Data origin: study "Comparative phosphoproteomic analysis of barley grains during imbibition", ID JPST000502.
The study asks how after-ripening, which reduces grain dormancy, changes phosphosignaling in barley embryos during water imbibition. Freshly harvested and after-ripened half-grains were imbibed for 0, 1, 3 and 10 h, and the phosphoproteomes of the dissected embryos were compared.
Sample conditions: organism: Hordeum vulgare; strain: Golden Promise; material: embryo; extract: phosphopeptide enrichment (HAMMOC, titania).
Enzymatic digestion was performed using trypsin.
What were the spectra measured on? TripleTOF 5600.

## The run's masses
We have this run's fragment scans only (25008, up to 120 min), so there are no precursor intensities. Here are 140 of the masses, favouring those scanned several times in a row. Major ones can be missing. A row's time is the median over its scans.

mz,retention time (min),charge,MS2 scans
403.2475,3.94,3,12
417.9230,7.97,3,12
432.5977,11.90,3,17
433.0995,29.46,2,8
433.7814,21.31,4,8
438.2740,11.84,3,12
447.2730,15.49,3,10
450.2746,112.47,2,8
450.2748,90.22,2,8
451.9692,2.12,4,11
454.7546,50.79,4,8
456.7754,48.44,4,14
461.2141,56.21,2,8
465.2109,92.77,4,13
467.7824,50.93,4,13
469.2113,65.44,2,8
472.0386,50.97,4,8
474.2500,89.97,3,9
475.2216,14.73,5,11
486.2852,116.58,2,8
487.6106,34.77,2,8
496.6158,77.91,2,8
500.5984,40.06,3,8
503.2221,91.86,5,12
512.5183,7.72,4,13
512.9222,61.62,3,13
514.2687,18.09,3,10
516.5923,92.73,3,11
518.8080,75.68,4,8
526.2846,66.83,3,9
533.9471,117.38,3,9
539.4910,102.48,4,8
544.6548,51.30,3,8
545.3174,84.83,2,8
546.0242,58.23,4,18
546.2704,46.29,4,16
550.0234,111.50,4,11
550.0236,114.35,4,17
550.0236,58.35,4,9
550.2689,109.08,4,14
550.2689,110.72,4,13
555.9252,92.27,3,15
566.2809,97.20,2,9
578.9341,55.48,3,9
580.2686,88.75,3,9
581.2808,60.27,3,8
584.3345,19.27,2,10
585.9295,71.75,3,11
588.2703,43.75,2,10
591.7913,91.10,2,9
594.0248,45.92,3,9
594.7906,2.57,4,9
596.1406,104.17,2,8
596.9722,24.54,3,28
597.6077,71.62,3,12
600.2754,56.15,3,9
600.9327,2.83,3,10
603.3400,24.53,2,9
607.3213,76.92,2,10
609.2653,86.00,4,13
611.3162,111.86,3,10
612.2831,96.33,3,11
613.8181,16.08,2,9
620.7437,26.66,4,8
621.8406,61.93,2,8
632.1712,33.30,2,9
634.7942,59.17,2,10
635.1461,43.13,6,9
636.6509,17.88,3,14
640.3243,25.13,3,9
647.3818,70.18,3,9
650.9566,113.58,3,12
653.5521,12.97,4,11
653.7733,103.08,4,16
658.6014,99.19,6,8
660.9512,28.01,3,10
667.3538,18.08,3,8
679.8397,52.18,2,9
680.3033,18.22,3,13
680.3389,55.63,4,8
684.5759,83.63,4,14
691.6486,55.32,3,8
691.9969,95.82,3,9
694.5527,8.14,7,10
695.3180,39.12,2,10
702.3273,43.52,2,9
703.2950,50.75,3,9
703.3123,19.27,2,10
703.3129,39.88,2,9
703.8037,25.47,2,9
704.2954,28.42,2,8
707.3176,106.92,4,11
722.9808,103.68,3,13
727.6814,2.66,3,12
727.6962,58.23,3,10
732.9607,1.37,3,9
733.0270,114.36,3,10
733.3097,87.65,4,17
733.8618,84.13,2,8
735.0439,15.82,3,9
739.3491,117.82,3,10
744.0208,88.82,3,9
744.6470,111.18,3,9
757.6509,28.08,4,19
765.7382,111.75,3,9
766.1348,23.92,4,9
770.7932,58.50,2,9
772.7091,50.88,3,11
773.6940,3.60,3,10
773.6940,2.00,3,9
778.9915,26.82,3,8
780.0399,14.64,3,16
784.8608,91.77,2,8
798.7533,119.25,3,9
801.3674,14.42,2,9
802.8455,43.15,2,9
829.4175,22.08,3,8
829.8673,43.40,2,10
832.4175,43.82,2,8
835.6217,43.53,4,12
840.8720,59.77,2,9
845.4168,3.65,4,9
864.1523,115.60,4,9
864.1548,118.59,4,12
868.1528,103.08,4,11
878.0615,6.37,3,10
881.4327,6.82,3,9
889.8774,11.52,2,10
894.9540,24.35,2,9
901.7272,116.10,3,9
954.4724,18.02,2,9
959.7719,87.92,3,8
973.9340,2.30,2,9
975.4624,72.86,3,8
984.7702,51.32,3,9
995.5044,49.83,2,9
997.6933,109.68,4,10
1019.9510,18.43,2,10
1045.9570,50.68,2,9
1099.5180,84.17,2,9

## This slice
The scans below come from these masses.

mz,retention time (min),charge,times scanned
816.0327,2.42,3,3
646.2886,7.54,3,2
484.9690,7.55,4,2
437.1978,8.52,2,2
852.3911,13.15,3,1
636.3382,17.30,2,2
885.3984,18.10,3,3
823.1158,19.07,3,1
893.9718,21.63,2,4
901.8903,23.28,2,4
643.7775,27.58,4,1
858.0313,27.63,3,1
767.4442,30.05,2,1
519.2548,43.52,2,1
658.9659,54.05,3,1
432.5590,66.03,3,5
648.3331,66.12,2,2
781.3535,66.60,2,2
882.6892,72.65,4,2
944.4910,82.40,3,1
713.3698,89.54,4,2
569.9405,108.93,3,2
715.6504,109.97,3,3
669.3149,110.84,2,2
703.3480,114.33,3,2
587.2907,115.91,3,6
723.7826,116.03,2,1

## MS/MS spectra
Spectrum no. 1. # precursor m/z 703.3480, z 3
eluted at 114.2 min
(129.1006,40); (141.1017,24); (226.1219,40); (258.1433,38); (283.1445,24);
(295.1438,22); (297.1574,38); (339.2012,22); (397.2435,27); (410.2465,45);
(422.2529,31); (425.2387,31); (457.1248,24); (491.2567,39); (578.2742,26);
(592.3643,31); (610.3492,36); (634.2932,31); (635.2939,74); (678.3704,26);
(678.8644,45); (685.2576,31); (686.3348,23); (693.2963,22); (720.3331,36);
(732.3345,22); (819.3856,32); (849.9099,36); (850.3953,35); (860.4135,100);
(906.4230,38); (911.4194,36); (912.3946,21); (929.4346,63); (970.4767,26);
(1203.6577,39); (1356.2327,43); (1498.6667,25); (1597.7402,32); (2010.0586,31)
Labelled peaks:
m/z 129.1006: y1-H2O+
m/z 141.1017: a2+
m/z 258.1433: y2-H2O+
m/z 297.1574: b3+
m/z 339.2012: internal PQI
m/z 410.2465: b4+
m/z 578.2742: y5+
m/z 610.3492: b6+
m/z 635.2939: y6+
m/z 693.2963: y12++
m/z 849.9099: y15++
m/z 860.4135: y8+
m/z 929.4346: y9-H3PO4+
m/z 970.4767: y17++
m/z 1498.6667: y13+
m/z 1597.7402: y14+
Assignment: APQITVITEKS(ph)PQGSSQEK (95%)

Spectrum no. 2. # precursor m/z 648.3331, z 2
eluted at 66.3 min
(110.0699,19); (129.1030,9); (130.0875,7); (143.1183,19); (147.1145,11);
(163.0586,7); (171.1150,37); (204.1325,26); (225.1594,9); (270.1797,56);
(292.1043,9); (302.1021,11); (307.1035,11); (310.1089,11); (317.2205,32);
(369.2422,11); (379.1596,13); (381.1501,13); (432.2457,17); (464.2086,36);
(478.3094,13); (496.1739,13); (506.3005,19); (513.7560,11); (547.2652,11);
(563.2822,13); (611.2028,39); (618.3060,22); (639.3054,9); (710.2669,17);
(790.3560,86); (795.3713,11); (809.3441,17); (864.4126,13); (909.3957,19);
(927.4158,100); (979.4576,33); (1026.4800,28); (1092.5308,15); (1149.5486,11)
Labelled peaks:
m/z 110.0699: imm(H)
m/z 129.1030: y1-H2O+
m/z 130.0875: y1-NH3+
m/z 143.1183: a2+
m/z 147.1145: y1+
m/z 171.1150: b2+
m/z 204.1325: y2+
m/z 270.1797: b3+
m/z 317.2205: y3+
m/z 381.1501: internal HGDA
m/z 432.2457: y4+
m/z 464.2086: y9++
m/z 478.3094: a5+
m/z 506.3005: b5+
m/z 513.7560: y10++
m/z 547.2652: y5+
m/z 563.2822: y11++
m/z 618.3060: y6+
m/z 790.3560: y8+
m/z 864.4126: b9+
m/z 909.3957: y9-H2O+
m/z 927.4158: y9+
m/z 979.4576: b10+
m/z 1026.4800: y10+
m/z 1092.5308: b11+
m/z 1149.5486: b12+
Assignment: AVVVHGDADDLGK (99%)

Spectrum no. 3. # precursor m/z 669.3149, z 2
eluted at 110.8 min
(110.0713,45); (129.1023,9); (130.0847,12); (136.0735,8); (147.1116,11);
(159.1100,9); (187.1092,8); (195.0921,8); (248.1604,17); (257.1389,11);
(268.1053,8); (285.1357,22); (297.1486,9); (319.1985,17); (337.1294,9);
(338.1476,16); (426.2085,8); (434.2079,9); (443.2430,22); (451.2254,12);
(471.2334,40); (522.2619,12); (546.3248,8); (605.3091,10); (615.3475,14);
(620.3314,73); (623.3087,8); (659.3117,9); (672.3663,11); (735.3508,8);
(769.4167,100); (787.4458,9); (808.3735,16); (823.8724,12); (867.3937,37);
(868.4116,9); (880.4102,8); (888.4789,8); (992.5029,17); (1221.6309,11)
Labelled peaks:
m/z 110.0713: imm(H)
m/z 129.1023: y1-H2O+
m/z 130.0847: y1-NH3+
m/z 147.1116: y1+
m/z 159.1100: a2+
m/z 187.1092: b2+
m/z 248.1604: y2+
m/z 257.1389: internal FH-CO
m/z 285.1357: internal FH
m/z 319.1985: y3+
m/z 434.2079: y8++
m/z 443.2430: a4+
m/z 471.2334: b4+
m/z 546.3248: y5+
m/z 615.3475: y6-H3PO4+
m/z 620.3314: precursor-H3PO4++
m/z 672.3663: y7-H3PO4+
m/z 769.4167: y8-H3PO4+
m/z 808.3735: b8-H3PO4+
m/z 867.3937: y8+
m/z 992.5029: b10-H3PO4+
Assignment: SVFHPGS(ph)NLATK (99%)

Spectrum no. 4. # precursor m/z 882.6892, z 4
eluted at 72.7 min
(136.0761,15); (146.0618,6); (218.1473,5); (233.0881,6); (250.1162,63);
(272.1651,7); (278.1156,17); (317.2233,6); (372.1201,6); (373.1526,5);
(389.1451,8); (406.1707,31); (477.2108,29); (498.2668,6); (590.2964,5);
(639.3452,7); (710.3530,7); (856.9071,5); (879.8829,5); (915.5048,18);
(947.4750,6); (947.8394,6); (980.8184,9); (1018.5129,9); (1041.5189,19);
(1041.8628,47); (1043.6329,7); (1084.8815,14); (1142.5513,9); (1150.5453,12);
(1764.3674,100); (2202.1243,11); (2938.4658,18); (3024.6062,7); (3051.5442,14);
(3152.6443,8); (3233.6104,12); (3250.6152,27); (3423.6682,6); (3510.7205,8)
Labelled peaks:
m/z 136.0761: imm(Y)
m/z 218.1473: y2+
m/z 250.1162: a2+
m/z 278.1156: b2+
m/z 317.2233: y3+
m/z 389.1451: b3-NH3+
m/z 406.1707: b3+
m/z 477.2108: b4+
m/z 590.2964: b5+
m/z 915.5048: y9+
m/z 1041.5189: y29+++
m/z 1150.5453: y21++
m/z 1764.3674: precursor++
m/z 2202.1243: y21-H3PO4+
m/z 2938.4658: y27+
m/z 3024.6062: y29-H3PO4+
m/z 3051.5442: y28+
m/z 3152.6443: y30-H3PO4+
m/z 3233.6104: y30-NH3+
m/z 3250.6152: y30+
Assignment: NYQAISTISHISFAEDESVS(ph)PKKPTSIAEVAK (60%) / NYQAISTISHISFAEDES(ph)VSPKKPTSIAEVAK (15%) / NYQAISTISHIS(ph)FAEDESVSPKKPTSIAEVAK (10%)

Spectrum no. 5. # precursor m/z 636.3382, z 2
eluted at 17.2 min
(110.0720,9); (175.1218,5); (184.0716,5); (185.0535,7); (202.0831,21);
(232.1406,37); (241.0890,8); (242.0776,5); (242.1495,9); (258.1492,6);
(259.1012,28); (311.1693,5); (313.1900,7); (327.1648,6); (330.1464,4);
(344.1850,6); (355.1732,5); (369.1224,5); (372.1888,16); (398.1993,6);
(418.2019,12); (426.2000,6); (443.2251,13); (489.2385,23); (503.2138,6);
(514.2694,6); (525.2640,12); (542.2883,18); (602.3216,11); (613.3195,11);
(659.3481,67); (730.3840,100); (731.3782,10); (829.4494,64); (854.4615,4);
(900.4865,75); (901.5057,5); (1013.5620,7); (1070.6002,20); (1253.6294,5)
Labelled peaks:
m/z 175.1218: y1+
m/z 184.0716: b2-H2O+
m/z 185.0535: b2-NH3+
m/z 202.0831: b2+
m/z 232.1406: y2+
m/z 241.0890: b3-H2O+
m/z 242.0776: b3-NH3+
m/z 242.1495: internal GLA
m/z 259.1012: b3+
m/z 330.1464: y3-NH3+
m/z 372.1888: b4+
m/z 418.2019: y4+
m/z 426.2000: b5-NH3+
m/z 443.2251: b5+
m/z 489.2385: y5+
m/z 525.2640: b6-NH3+
m/z 542.2883: b6+
m/z 602.3216: y6+
m/z 613.3195: b7+
m/z 659.3481: y7+
m/z 730.3840: y8+
m/z 829.4494: y9+
m/z 854.4615: b10+
m/z 900.4865: y10+
m/z 1013.5620: y11+
m/z 1070.6002: y12+
Assignment: NSGLAVAGLAADGR (99%)

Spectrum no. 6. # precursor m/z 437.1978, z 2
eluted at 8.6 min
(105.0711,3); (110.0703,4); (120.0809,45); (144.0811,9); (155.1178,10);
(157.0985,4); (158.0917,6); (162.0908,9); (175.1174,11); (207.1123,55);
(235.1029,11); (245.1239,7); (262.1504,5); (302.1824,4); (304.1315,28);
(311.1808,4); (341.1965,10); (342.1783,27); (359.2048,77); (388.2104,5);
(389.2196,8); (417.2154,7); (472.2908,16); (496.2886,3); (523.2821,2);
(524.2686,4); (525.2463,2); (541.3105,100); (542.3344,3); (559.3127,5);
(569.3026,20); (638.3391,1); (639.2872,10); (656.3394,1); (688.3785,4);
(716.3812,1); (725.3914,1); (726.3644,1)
Labelled peaks:
m/z 120.0809: imm(F)
m/z 158.0917: y1-NH3+
m/z 175.1174: y1+
m/z 207.1123: a2+
m/z 245.1239: y2-NH3+
m/z 262.1504: y2+
m/z 304.1315: b3-H3PO4+
m/z 341.1965: y3-H2O+
m/z 342.1783: y3-NH3+
m/z 359.2048: y3+
m/z 388.2104: precursor-H3PO4++
m/z 417.2154: b4-H3PO4+
m/z 472.2908: y4+
m/z 541.3105: y5-H3PO4+
m/z 639.2872: y5+
m/z 688.3785: y6-H3PO4+
Assignment: SFS(ph)IPSR (98%)

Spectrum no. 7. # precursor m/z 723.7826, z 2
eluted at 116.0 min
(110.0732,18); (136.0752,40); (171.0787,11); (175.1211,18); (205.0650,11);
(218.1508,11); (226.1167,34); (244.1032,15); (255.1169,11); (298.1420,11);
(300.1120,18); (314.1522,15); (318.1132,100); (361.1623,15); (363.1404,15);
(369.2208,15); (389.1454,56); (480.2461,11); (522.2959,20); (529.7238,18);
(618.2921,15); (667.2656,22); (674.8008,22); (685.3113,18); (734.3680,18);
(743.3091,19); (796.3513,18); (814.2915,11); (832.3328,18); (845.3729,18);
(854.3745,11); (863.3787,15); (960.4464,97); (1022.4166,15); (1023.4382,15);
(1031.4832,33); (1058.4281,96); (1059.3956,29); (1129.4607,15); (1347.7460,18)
Labelled peaks:
m/z 171.0787: b2+
m/z 205.0650: internal GM(ox)
m/z 218.1508: y2+
m/z 298.1420: internal APE
m/z 318.1132: b3+
m/z 389.1454: b4+
m/z 480.2461: y4+
m/z 667.2656: y12++
m/z 674.8008: precursor-H3PO4++
m/z 832.3328: y7+
m/z 863.3787: y8-H3PO4+
m/z 960.4464: y9-H3PO4+
m/z 1031.4832: y10-H3PO4+
m/z 1058.4281: y9+
m/z 1129.4607: y10+
Assignment: (ac)-AGM(ox)APEGS(ph)QFDAK (99%)

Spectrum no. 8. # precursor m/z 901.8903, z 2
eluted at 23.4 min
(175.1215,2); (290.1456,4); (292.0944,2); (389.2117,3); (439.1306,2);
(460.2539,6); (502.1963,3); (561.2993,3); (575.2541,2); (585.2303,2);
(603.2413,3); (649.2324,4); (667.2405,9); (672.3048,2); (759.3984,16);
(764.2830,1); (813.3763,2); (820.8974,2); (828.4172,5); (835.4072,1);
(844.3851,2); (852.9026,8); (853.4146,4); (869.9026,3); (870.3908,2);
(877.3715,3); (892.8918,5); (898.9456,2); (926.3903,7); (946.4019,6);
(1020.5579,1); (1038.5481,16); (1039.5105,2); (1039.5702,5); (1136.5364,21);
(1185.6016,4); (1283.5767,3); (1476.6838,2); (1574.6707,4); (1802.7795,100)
Labelled peaks:
m/z 175.1215: y1+
m/z 290.1456: y2+
m/z 292.0944: internal GSM(ox)
m/z 389.2117: y3+
m/z 439.1306: internal GSM(ox)M(ox)
m/z 460.2539: y4+
m/z 502.1963: b5-H2O+
m/z 561.2993: y5+
m/z 603.2413: b6-CH4SO+
m/z 649.2324: b6-H2O+
m/z 667.2405: b6+
m/z 759.3984: y7+
m/z 764.2830: b7+
m/z 813.3763: b8-CH4SO+
m/z 828.4172: y8-H3PO4+
m/z 844.3851: y15++
m/z 852.9026: precursor-H3PO4++
m/z 877.3715: b8+
m/z 892.8918: precursor-H2O++
m/z 926.3903: y8+
m/z 946.4019: b9-H3PO4+
m/z 1038.5481: y10-H3PO4+
m/z 1136.5364: y10+
m/z 1185.6016: y11-H3PO4+
m/z 1283.5767: y11+
m/z 1476.6838: y14-H3PO4+
m/z 1574.6707: y14+
m/z 1802.7795: precursor+
Assignment: DLGSM(ox)M(ox)PLS(ph)PTTAVDR (99%)

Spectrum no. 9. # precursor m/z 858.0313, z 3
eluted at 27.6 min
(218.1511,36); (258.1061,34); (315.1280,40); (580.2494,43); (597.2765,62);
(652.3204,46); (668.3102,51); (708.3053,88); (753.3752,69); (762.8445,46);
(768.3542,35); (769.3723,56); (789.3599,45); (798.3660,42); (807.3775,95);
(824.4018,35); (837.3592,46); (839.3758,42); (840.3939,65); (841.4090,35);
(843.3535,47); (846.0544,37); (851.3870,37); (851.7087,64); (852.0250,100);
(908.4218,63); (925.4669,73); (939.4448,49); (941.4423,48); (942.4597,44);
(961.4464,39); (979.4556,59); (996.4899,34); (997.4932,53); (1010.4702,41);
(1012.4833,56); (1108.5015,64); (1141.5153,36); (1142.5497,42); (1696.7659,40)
Labelled peaks:
m/z 218.1511: y2+
m/z 258.1061: internal AEG
m/z 315.1280: b4+
m/z 580.2494: b7+
m/z 652.3204: y6+
m/z 708.3053: b8+
m/z 753.3752: y7+
m/z 762.8445: y15-NH3++
m/z 798.3660: y16-NH3++
m/z 807.3775: y8-NH3+
m/z 824.4018: y8+
m/z 852.0250: precursor-H2O+++
m/z 908.4218: y9-NH3+
m/z 925.4669: y9+
m/z 979.4556: y10-NH3+
m/z 996.4899: y10+
m/z 1108.5015: y11-NH3+
Assignment: DAGAHGAQAT(ph)AEGTEEATATAAEYAK (65%) / DAGAHGAQATAEGT(ph)EEATATAAEYAK (25%)

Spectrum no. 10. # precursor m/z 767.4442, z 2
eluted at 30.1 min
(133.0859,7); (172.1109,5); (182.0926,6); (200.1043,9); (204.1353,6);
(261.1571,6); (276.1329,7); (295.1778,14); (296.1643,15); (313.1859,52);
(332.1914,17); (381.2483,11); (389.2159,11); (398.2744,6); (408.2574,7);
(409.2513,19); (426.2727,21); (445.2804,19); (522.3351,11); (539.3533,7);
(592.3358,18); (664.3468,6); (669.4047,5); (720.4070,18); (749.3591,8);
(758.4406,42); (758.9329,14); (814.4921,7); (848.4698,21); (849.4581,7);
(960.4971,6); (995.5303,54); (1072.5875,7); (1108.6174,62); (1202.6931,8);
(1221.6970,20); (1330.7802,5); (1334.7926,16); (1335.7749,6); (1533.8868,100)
Labelled peaks:
m/z 172.1109: a2+
m/z 182.0926: b2-H2O+
m/z 200.1043: b2+
m/z 204.1353: y2+
m/z 276.1329: internal FQ
m/z 295.1778: b3-H2O+
m/z 296.1643: b3-NH3+
m/z 313.1859: b3+
m/z 332.1914: y3+
m/z 398.2744: a4+
m/z 408.2574: b4-H2O+
m/z 409.2513: b4-NH3+
m/z 426.2727: b4+
m/z 445.2804: y4+
m/z 522.3351: b5-NH3+
m/z 539.3533: b5+
m/z 592.3358: y5+
m/z 669.4047: b6-NH3+
m/z 720.4070: y6+
m/z 758.4406: precursor-H2O++
m/z 758.9329: precursor-NH3++
m/z 814.4921: b7+
m/z 848.4698: y7+
m/z 995.5303: y8+
m/z 1072.5875: b9-NH3+
m/z 1108.6174: y9+
m/z 1202.6931: b10+
m/z 1221.6970: y10+
m/z 1334.7926: y11+
m/z 1533.8868: precursor+
Assignment: QALILFQQFLQGK (99%)

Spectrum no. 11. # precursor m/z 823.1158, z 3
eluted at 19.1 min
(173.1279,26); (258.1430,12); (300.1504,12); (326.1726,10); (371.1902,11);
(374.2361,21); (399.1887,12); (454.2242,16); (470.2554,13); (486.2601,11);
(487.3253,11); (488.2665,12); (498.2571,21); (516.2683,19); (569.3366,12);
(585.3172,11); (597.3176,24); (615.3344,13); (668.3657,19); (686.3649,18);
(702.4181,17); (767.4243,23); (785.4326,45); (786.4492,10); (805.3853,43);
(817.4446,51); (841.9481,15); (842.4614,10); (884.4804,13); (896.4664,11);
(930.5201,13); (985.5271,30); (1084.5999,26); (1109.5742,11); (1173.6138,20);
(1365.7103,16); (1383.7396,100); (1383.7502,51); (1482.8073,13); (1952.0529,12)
Labelled peaks:
m/z 173.1279: a2+
m/z 258.1430: y2-NH3+
m/z 326.1726: internal PLD
m/z 371.1902: internal AVEA
m/z 374.2361: y3+
m/z 399.1887: b4-H2O+
m/z 487.3253: y4+
m/z 498.2571: b5-H2O+
m/z 516.2683: b5+
m/z 597.3176: b6-H2O+
m/z 615.3344: b6+
m/z 668.3657: b7-H2O+
m/z 686.3649: b7+
m/z 702.4181: y6+
m/z 767.4243: b8-H2O+
m/z 785.4326: b8+
m/z 817.4446: y7+
m/z 841.9481: y15++
m/z 896.4664: b9-H2O+
m/z 930.5201: y8+
m/z 985.5271: b10+
m/z 1084.5999: b11+
m/z 1173.6138: y10+
m/z 1365.7103: y12-H2O+
m/z 1383.7502: y12+
m/z 1482.8073: y13+
m/z 1952.0529: y18+
Assignment: SITDVVAVEAVPLDQIDQSLVQK (99%)

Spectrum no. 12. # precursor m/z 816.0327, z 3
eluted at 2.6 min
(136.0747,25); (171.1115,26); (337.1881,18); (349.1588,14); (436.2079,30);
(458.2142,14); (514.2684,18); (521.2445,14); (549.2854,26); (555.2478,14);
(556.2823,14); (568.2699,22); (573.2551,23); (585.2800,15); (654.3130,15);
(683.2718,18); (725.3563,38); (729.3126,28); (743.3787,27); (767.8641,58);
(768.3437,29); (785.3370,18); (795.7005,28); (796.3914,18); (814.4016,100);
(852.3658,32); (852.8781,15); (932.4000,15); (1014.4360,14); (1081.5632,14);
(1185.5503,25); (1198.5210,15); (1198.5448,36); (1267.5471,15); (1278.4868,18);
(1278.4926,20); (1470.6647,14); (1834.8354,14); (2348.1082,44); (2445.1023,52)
Labelled peaks:
m/z 171.1115: b2+
m/z 436.2079: y4+
m/z 514.2684: b6+
m/z 549.2854: y5+
m/z 568.2699: b7-NH3+
m/z 654.3130: b8-H2O+
m/z 683.2718: y13++
m/z 725.3563: b9-H2O+
m/z 743.3787: b9+
m/z 767.8641: y16-H3PO4++
m/z 796.3914: b10-H2O+
m/z 814.4016: b10+
m/z 852.3658: y17++
m/z 1014.4360: y10+
m/z 1081.5632: b13+
m/z 1198.5210: y12+
m/z 1267.5471: y13-H3PO4+
m/z 1834.8354: y20-H3PO4+
Assignment: VAANSAASAAPGLS(ph)PSSSM(ox)GSLSSDK (45%) / VAANSAASAAPGLSPS(ph)SSM(ox)GSLSSDK (25%) / VAANSAASAAPGLSPSSS(ph)M(ox)GSLSSDK (5%) / VAANSAASAAPGLSPSSSM(ox)GS(ph)LSSDK (5%)

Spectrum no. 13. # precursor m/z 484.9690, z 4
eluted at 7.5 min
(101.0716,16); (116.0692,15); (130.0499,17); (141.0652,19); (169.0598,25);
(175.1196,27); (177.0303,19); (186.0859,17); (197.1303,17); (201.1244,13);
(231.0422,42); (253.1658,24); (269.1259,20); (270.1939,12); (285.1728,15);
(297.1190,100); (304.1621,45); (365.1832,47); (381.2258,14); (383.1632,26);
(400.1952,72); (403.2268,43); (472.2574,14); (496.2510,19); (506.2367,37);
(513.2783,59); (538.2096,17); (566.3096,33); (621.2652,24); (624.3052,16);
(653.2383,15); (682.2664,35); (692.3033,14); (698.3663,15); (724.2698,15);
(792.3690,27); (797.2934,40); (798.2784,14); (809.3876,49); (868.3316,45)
Labelled peaks: none made
Assignment: no confident match

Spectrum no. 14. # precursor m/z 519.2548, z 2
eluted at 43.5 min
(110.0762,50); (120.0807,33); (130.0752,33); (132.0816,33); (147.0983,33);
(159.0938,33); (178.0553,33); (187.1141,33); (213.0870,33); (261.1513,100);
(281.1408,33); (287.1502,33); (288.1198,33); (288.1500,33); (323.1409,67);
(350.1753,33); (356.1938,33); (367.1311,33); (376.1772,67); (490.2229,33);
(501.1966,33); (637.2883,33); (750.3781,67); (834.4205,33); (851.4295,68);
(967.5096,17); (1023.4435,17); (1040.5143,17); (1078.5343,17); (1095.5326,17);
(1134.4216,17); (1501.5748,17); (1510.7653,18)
Labelled peaks:
m/z 120.0807: imm(F)
m/z 159.0938: imm(W)
m/z 261.1513: y2+
m/z 376.1772: y3+
m/z 490.2229: y4+
m/z 637.2883: y5+
m/z 750.3781: y6+
m/z 851.4295: y7+
Assignment: WTIFNDNK (95%)

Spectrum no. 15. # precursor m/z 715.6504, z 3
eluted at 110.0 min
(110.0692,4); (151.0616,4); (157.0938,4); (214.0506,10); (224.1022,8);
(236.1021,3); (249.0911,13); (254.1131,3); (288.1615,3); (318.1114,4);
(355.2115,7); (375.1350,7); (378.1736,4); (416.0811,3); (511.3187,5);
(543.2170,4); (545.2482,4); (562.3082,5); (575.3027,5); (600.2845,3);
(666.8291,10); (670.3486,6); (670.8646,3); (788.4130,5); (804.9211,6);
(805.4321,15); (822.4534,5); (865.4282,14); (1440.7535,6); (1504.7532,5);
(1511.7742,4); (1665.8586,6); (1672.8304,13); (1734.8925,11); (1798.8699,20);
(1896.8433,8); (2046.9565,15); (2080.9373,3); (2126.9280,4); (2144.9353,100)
Labelled peaks:
m/z 249.0911: b2+
m/z 288.1615: y4++
m/z 318.1114: b3-H3PO4+
m/z 375.1350: b4-H3PO4+
m/z 416.0811: b3+
m/z 543.2170: b6-H3PO4+
m/z 575.3027: y4+
m/z 822.4534: y7-CH4SO+
m/z 865.4282: y16++
m/z 1504.7532: y13+
m/z 1511.7742: y14-CH4SO+
m/z 1665.8586: y16-CH4SO+
m/z 1672.8304: y15+
m/z 1798.8699: y17-H3PO4+
m/z 1896.8433: y17+
m/z 2144.9353: precursor+
Assignment: TM(ox)S(ph)GPATSETSLPVDRPM(ox)R (85%)

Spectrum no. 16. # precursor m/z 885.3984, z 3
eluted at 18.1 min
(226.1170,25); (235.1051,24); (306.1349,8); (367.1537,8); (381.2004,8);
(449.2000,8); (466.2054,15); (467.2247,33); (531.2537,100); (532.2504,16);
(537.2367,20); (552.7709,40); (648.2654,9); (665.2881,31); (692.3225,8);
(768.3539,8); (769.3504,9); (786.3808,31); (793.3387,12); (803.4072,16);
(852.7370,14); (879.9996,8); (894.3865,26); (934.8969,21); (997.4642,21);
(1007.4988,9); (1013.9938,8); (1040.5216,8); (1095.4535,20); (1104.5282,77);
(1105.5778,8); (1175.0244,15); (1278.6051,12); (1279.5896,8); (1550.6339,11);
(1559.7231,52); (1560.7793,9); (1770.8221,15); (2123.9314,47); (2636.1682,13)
Labelled peaks:
m/z 226.1170: internal PQ
m/z 235.1051: b2+
m/z 466.2054: y4+
m/z 531.2537: b5+
m/z 537.2367: y5+
m/z 552.7709: y10++
m/z 648.2654: y6-NH3+
m/z 665.2881: y6+
m/z 768.3539: b8-H2O+
m/z 769.3504: b8-NH3+
m/z 786.3808: b8+
m/z 793.3387: y7+
m/z 852.7370: precursor-H3PO4+++
m/z 894.3865: y8+
m/z 934.8969: y18++
m/z 997.4642: b11-H3PO4+
m/z 1007.4988: y9+
m/z 1095.4535: b11+
m/z 1104.5282: y10+
m/z 1175.0244: y23++
m/z 1278.6051: y12+
m/z 1550.6339: b16+
m/z 1559.7231: y15+
m/z 1770.8221: y18-H3PO4+
m/z 2123.9314: y21+
Assignment: YAAPQPGTGAT(ph)PPSSSPLTQQAM(ox)DGK (90%)

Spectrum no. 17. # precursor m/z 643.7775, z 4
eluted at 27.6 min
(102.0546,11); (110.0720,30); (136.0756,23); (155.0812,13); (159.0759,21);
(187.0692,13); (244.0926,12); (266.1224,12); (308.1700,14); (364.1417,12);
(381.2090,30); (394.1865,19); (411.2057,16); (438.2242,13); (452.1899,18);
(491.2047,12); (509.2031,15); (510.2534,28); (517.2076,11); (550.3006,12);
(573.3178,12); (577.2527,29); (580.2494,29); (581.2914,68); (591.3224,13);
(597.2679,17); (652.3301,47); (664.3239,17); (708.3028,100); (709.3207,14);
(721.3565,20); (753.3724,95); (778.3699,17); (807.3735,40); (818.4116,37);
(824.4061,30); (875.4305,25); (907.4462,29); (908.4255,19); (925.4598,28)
Labelled peaks:
m/z 102.0546: imm(E)
m/z 110.0720: imm(H)
m/z 136.0756: imm(Y)
m/z 159.0759: a2+
m/z 187.0692: b2+
m/z 244.0926: b3+
m/z 266.1224: internal GAH
m/z 381.2090: y3+
m/z 452.1899: b5+
m/z 491.2047: b6-H2O+
m/z 509.2031: b6+
m/z 510.2534: y4+
m/z 580.2494: b7+
m/z 581.2914: y5+
m/z 652.3301: y6+
m/z 708.3028: b8+
m/z 753.3724: y7+
m/z 807.3735: y8-NH3+
m/z 824.4061: y8+
m/z 907.4462: y9-H2O+
m/z 908.4255: y9-NH3+
m/z 925.4598: y9+
Assignment: DAGAHGAQAT(ph)AEGTEEATATAAEYAK (65%) / DAGAHGAQATAEGT(ph)EEATATAAEYAK (25%)

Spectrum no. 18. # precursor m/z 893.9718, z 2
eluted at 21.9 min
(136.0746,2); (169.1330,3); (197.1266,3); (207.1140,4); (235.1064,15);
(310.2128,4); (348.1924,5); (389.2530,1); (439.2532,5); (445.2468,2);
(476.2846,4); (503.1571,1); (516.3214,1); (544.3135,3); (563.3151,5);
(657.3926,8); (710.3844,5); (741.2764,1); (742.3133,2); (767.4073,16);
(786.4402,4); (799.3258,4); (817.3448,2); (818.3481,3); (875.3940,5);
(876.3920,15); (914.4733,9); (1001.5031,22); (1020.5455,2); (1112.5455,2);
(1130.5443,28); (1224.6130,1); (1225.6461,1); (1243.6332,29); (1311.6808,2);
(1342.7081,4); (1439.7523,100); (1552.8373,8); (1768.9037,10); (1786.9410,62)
Labelled peaks:
m/z 136.0746: imm(Y)
m/z 169.1330: internal PV-CO
m/z 197.1266: internal PV
m/z 207.1140: a2+
m/z 235.1064: b2+
m/z 310.2128: internal LPV
m/z 348.1924: b3+
m/z 389.2530: y3+
m/z 439.2532: internal PVIE
m/z 445.2468: b4+
m/z 476.2846: y4+
m/z 516.3214: a5+
m/z 544.3135: b5+
m/z 563.3151: y5+
m/z 657.3926: b6+
m/z 710.3844: y6+
m/z 767.4073: y7+
m/z 786.4402: b7+
m/z 914.4733: y8+
m/z 1001.5031: y9+
m/z 1020.5455: b9+
m/z 1112.5455: y10-H2O+
m/z 1130.5443: y10+
m/z 1224.6130: b11+
m/z 1243.6332: y11+
m/z 1311.6808: b12+
m/z 1342.7081: y12+
m/z 1439.7523: y13+
m/z 1552.8373: y14+
m/z 1786.9410: precursor+
Assignment: AYLPVIESFGFSSTLR (99%)

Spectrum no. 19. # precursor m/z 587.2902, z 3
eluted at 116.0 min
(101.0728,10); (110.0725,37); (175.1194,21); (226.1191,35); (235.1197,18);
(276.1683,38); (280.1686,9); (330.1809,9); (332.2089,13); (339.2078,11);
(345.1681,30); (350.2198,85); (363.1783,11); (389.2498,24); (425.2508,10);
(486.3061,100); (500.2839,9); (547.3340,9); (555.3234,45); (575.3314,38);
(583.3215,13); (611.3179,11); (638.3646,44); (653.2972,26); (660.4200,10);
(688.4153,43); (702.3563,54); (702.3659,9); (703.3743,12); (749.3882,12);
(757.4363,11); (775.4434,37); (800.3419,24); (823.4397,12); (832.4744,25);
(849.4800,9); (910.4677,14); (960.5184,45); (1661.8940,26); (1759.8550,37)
Labelled peaks:
m/z 110.0725: imm(H)
m/z 175.1194: y1+
m/z 226.1191: internal PQ
m/z 235.1197: internal HP
m/z 276.1683: y2+
m/z 332.2089: b3-H2O+
m/z 350.2198: b3+
m/z 363.1783: internal HPQ
m/z 389.2498: y3+
m/z 486.3061: y4+
m/z 547.3340: a5+
m/z 555.3234: y5-H3PO4+
m/z 575.3314: b5+
m/z 611.3179: internal PQLSGQ
m/z 653.2972: y5+
m/z 660.4200: a6+
m/z 688.4153: b6+
m/z 702.3563: y6-H3PO4+
m/z 757.4363: b7-H2O+
m/z 775.4434: b7+
m/z 800.3419: y6+
m/z 832.4744: b8+
m/z 960.5184: b9+
m/z 1759.8550: precursor+
Assignment: VLHPQLSGQM(ox)S(ph)PLTR (99%)

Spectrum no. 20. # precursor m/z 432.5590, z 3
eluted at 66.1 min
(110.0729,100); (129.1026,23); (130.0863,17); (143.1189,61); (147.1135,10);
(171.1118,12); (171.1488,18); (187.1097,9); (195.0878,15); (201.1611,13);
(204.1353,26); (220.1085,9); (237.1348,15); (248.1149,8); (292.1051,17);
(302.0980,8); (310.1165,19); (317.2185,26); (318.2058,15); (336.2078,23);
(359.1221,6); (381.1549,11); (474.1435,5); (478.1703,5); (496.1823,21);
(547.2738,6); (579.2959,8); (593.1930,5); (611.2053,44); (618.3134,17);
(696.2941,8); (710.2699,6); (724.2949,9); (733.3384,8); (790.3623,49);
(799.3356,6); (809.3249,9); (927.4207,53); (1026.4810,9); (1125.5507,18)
The same neutral mass as scan 2, at another charge and at about the same time. Shared peaks include that scan's y1+, y2+, y3+, y5+, y6+, y8+, y9+ and y10+.
Labelled peaks:
m/z 110.0729: imm(H)
m/z 129.1026: y1-H2O+
m/z 130.0863: y1-NH3+
m/z 143.1189: a2+
m/z 147.1135: y1+
m/z 171.1118: b2+
m/z 187.1097: y2-NH3+
m/z 195.0878: internal HG
m/z 204.1353: y2+
m/z 237.1348: internal VH
m/z 302.0980: internal DAD
m/z 310.1165: internal HGD
m/z 317.2185: y3+
m/z 359.1221: internal GDAD
m/z 381.1549: internal HGDA
m/z 547.2738: y5+
m/z 618.3134: y6+
m/z 733.3384: y7+
m/z 790.3623: y8+
m/z 927.4207: y9+
m/z 1026.4810: y10+
m/z 1125.5507: y11+
Assignment: AVVVHGDADDLGK (99%)

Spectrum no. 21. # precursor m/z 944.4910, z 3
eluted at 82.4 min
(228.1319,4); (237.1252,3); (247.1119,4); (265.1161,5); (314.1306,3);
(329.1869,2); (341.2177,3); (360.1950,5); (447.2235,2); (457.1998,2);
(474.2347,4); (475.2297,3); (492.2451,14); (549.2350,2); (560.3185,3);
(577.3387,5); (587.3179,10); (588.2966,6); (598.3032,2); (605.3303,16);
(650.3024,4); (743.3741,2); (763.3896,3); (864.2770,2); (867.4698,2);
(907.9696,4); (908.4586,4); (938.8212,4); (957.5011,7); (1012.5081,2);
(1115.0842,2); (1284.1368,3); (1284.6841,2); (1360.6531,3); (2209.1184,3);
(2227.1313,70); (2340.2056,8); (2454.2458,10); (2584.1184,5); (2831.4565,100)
Labelled peaks:
m/z 237.1252: a2+
m/z 247.1119: b2-H2O+
m/z 265.1161: b2+
m/z 341.2177: internal INL
m/z 360.1950: b3-H2O+
m/z 474.2347: b4-H2O+
m/z 492.2451: b4+
m/z 577.3387: a5+
m/z 587.3179: b5-H2O+
m/z 588.2966: b5-NH3+
m/z 605.3303: b5+
m/z 650.3024: y6+
m/z 763.3896: y7+
m/z 907.9696: y17++
m/z 938.8212: precursor-NH3+++
m/z 957.5011: y18++
m/z 1360.6531: y13+
m/z 2209.1184: y21-H2O+
m/z 2227.1313: y21+
m/z 2340.2056: y22+
m/z 2454.2458: y23+
m/z 2831.4565: precursor+
Assignment: YTINLPTDVGQIRPGQDVTITTEDGK (90%)

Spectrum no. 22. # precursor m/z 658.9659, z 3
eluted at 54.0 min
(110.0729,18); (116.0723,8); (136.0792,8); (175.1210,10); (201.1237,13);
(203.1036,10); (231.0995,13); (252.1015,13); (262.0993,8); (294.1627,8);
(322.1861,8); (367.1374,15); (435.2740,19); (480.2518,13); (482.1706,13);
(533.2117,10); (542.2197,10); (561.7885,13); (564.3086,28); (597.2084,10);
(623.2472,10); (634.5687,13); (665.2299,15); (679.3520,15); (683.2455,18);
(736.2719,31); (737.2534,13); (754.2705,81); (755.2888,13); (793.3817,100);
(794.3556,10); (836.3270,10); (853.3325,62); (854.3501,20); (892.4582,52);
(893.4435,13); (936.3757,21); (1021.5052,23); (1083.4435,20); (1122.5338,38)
Labelled peaks:
m/z 110.0729: imm(H)
m/z 175.1210: y1+
m/z 201.1237: internal VT
m/z 203.1036: internal TE-CO
m/z 231.0995: internal TE
m/z 322.1861: y2+
m/z 367.1374: b4+
m/z 435.2740: y3+
m/z 482.1706: b5+
m/z 533.2117: b11-H2O++
m/z 542.2197: b11++
m/z 564.3086: y4+
m/z 665.2299: b7-H2O+
m/z 679.3520: y5+
m/z 683.2455: b7+
m/z 736.2719: b8-H2O+
m/z 737.2534: b8-NH3+
m/z 754.2705: b8+
m/z 793.3817: y6+
m/z 836.3270: b9-NH3+
m/z 853.3325: b9+
m/z 892.4582: y7+
m/z 936.3757: b10-H2O+
m/z 1021.5052: y8+
m/z 1083.4435: b11+
m/z 1122.5338: y9+
Assignment: DGGHDNSAVTEVNDELFR (99%)

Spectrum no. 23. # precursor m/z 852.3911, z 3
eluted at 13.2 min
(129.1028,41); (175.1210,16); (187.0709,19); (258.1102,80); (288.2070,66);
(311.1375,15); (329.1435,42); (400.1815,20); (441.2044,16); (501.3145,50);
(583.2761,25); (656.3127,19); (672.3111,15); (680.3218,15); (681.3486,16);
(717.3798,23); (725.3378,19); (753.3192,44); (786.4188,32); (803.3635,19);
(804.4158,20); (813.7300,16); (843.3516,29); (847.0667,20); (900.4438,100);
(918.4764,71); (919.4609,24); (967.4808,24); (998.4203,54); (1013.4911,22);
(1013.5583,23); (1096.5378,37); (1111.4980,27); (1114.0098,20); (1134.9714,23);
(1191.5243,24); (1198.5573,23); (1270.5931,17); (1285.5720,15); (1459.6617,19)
Labelled peaks:
m/z 175.1210: y1+
m/z 187.0709: b2+
m/z 258.1102: b3+
m/z 288.2070: y2+
m/z 311.1375: b4-H2O+
m/z 329.1435: b4+
m/z 400.1815: b5+
m/z 501.3145: y4+
m/z 583.2761: b12-H2O++
m/z 681.3486: y13-H3PO4++
m/z 717.3798: y6+
m/z 786.4188: y7-H3PO4+
m/z 900.4438: y8-H3PO4+
m/z 967.4808: b10+
m/z 998.4203: y8+
m/z 1096.5378: b11+
m/z 1111.4980: y9+
m/z 1114.0098: y20++
m/z 1198.5573: y10+
m/z 1270.5931: b13+
m/z 1285.5720: y11+
m/z 1459.6617: y13+
Assignment: DAAAAQKPDVESSSSINS(ph)SENVLR (75%) / DAAAAQKPDVESSSSINSS(ph)ENVLR (15%) / DAAAAQKPDVESSSS(ph)INSSENVLR (5%)

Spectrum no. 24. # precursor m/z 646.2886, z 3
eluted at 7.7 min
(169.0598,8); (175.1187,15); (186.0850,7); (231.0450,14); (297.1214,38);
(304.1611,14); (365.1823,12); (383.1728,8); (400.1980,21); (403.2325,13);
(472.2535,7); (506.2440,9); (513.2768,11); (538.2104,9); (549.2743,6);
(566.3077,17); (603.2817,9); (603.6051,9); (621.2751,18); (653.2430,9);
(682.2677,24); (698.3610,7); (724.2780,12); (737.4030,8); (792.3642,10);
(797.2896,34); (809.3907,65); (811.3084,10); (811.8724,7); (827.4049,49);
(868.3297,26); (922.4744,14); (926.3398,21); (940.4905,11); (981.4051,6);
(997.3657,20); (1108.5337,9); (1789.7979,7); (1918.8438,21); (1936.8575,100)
Labelled peaks:
m/z 169.0598: b2-H2O+
m/z 175.1187: y1+
m/z 297.1214: b3-H2O+
m/z 304.1611: y2+
m/z 400.1980: internal RQD
m/z 403.2325: y3+
m/z 513.2768: internal LRQD
m/z 566.3077: b5-H2O+
m/z 809.3907: b7-H2O+
m/z 811.3084: y4+
m/z 811.8724: y11++
m/z 827.4049: b7+
m/z 922.4744: b8-H2O+
m/z 926.3398: y5+
m/z 940.4905: b8+
m/z 997.3657: y6+
m/z 1108.5337: b10-H2O+
m/z 1789.7979: y13-H2O+
m/z 1936.8575: precursor+
Assignment: EGQLRQDLADC(gsh)VER (90%)

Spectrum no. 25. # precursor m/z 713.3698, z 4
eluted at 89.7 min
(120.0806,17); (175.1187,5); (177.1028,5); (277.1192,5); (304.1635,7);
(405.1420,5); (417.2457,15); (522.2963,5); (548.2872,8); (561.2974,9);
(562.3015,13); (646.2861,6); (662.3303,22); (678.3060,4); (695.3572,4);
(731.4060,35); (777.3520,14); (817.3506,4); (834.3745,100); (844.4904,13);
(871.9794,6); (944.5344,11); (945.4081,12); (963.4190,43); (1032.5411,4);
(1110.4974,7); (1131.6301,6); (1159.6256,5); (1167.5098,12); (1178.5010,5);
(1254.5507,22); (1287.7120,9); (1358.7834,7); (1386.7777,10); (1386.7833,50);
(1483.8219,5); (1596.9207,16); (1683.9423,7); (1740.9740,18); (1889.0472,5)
Labelled peaks:
m/z 120.0806: imm(F)
m/z 175.1187: y1+
m/z 277.1192: internal FE
m/z 304.1635: y2+
m/z 417.2457: y3+
m/z 522.2963: b9++
m/z 548.2872: y4+
m/z 562.3015: b5+
m/z 662.3303: y5+
m/z 777.3520: y6+
m/z 817.3506: y7-NH3+
m/z 834.3745: y7+
m/z 944.5344: b8+
m/z 945.4081: y8-H2O+
m/z 963.4190: y8+
m/z 1110.4974: y9+
m/z 1167.5098: y10+
m/z 1254.5507: y11+
m/z 1287.7120: b11+
m/z 1358.7834: a12+
m/z 1386.7777: b12+
m/z 1483.8219: b13+
m/z 1596.9207: b14+
m/z 1683.9423: b15+
m/z 1740.9740: b16+
Assignment: KVGYNPDK(me3)VPFVPISGFEGDNMIER (80%)

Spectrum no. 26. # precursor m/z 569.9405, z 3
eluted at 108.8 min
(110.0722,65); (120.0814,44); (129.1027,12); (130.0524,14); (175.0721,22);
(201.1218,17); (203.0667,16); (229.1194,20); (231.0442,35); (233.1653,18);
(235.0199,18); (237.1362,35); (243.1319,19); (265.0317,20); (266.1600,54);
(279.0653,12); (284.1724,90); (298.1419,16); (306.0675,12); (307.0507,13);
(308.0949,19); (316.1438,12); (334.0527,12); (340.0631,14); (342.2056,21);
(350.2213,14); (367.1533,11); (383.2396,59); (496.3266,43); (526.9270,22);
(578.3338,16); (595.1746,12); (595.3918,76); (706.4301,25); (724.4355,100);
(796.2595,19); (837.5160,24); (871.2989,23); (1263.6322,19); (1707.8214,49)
Labelled peaks:
m/z 110.0722: imm(H)
m/z 120.0814: imm(F)
m/z 129.1027: y1-H2O+
m/z 175.0721: a2+
m/z 201.1218: internal SL
m/z 203.0667: b2+
m/z 229.1194: internal EV
m/z 237.1362: internal VH
m/z 243.1319: internal IE
m/z 266.1600: y2-H2O+
m/z 284.1724: y2+
m/z 298.1419: b3-H2O+
m/z 342.2056: internal IEV
m/z 350.2213: internal IVH
m/z 383.2396: y3+
m/z 496.3266: y4+
m/z 595.3918: y5+
m/z 706.4301: y6-H2O+
m/z 724.4355: y6+
m/z 837.5160: y7+
m/z 871.2989: b5+
m/z 1707.8214: precursor+
Assignment: DSLC(gsh)FIEVIVHK (85%)

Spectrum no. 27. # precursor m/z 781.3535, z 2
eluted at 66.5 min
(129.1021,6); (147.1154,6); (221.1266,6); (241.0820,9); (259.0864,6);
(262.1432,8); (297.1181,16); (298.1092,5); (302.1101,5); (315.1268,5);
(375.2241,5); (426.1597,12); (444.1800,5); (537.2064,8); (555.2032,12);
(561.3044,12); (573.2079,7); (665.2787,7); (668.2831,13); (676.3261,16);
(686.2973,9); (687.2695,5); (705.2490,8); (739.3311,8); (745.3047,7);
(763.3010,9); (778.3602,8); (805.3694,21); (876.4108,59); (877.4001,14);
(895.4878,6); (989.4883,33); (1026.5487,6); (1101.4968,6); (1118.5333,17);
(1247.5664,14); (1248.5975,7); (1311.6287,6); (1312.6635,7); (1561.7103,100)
Labelled peaks:
m/z 129.1021: y1-H2O+
m/z 147.1154: y1+
m/z 262.1432: y2+
m/z 297.1181: b3-H2O+
m/z 298.1092: b3-NH3+
m/z 302.1101: internal DW
m/z 315.1268: b3+
m/z 375.2241: y3+
m/z 426.1597: b4-H2O+
m/z 444.1800: b4+
m/z 555.2032: b5-H2O+
m/z 561.3044: y4+
m/z 573.2079: b5+
m/z 668.2831: b6-H2O+
m/z 676.3261: y5+
m/z 686.2973: b6+
m/z 739.3311: b7-H2O+
m/z 805.3694: y6+
m/z 876.4108: y7+
m/z 989.4883: y8+
m/z 1101.4968: y9-NH3+
m/z 1118.5333: y9+
m/z 1247.5664: y10+
Assignment: EGQEEIAEDWLDK (99%)

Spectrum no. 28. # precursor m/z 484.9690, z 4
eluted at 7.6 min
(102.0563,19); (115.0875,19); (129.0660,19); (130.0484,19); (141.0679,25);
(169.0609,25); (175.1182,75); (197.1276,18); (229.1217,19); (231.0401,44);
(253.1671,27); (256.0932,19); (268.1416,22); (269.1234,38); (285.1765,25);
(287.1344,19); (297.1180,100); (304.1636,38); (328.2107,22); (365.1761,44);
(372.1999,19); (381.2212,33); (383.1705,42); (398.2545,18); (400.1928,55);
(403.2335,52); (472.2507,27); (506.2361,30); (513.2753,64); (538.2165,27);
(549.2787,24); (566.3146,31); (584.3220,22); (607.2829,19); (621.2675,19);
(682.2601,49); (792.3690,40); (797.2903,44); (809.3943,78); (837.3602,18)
Labelled peaks: none made
Assignment: no confident match

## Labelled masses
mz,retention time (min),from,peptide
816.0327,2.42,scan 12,VAANSAASAAPGLS(ph)PSSSM(ox)GSLSSDK (site uncertain)
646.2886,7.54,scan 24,EGQLRQDLADC(gsh)VER
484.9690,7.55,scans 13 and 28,unassigned
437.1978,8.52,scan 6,SFS(ph)IPSR
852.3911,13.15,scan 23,DAAAAQKPDVESSSSINS(ph)SENVLR (site uncertain)
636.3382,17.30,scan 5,NSGLAVAGLAADGR
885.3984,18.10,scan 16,YAAPQPGTGAT(ph)PPSSSPLTQQAM(ox)DGK
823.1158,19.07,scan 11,SITDVVAVEAVPLDQIDQSLVQK
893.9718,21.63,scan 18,AYLPVIESFGFSSTLR
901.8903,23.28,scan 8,DLGSM(ox)M(ox)PLS(ph)PTTAVDR
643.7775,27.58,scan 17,DAGAHGAQAT(ph)AEGTEEATATAAEYAK (site uncertain)
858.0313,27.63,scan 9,DAGAHGAQAT(ph)AEGTEEATATAAEYAK (site uncertain)
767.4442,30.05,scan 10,QALILFQQFLQGK
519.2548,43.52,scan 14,WTIFNDNK
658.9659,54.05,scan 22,DGGHDNSAVTEVNDELFR
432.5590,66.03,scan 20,AVVVHGDADDLGK
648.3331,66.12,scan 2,AVVVHGDADDLGK
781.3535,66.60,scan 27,EGQEEIAEDWLDK
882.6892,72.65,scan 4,NYQAISTISHISFAEDESVS(ph)PKKPTSIAEVAK (site uncertain)
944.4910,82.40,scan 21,YTINLPTDVGQIRPGQDVTITTEDGK
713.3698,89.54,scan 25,KVGYNPDK(me3)VPFVPISGFEGDNMIER (uncertain)
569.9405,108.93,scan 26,DSLC(gsh)FIEVIVHK
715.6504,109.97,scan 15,TM(ox)S(ph)GPATSETSLPVDRPM(ox)R
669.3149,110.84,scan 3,SVFHPGS(ph)NLATK
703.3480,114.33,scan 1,APQITVITEKS(ph)PQGSSQEK
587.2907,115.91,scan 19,VLHPQLSGQM(ox)S(ph)PLTR
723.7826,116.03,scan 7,(ac)-AGM(ox)APEGS(ph)QFDAK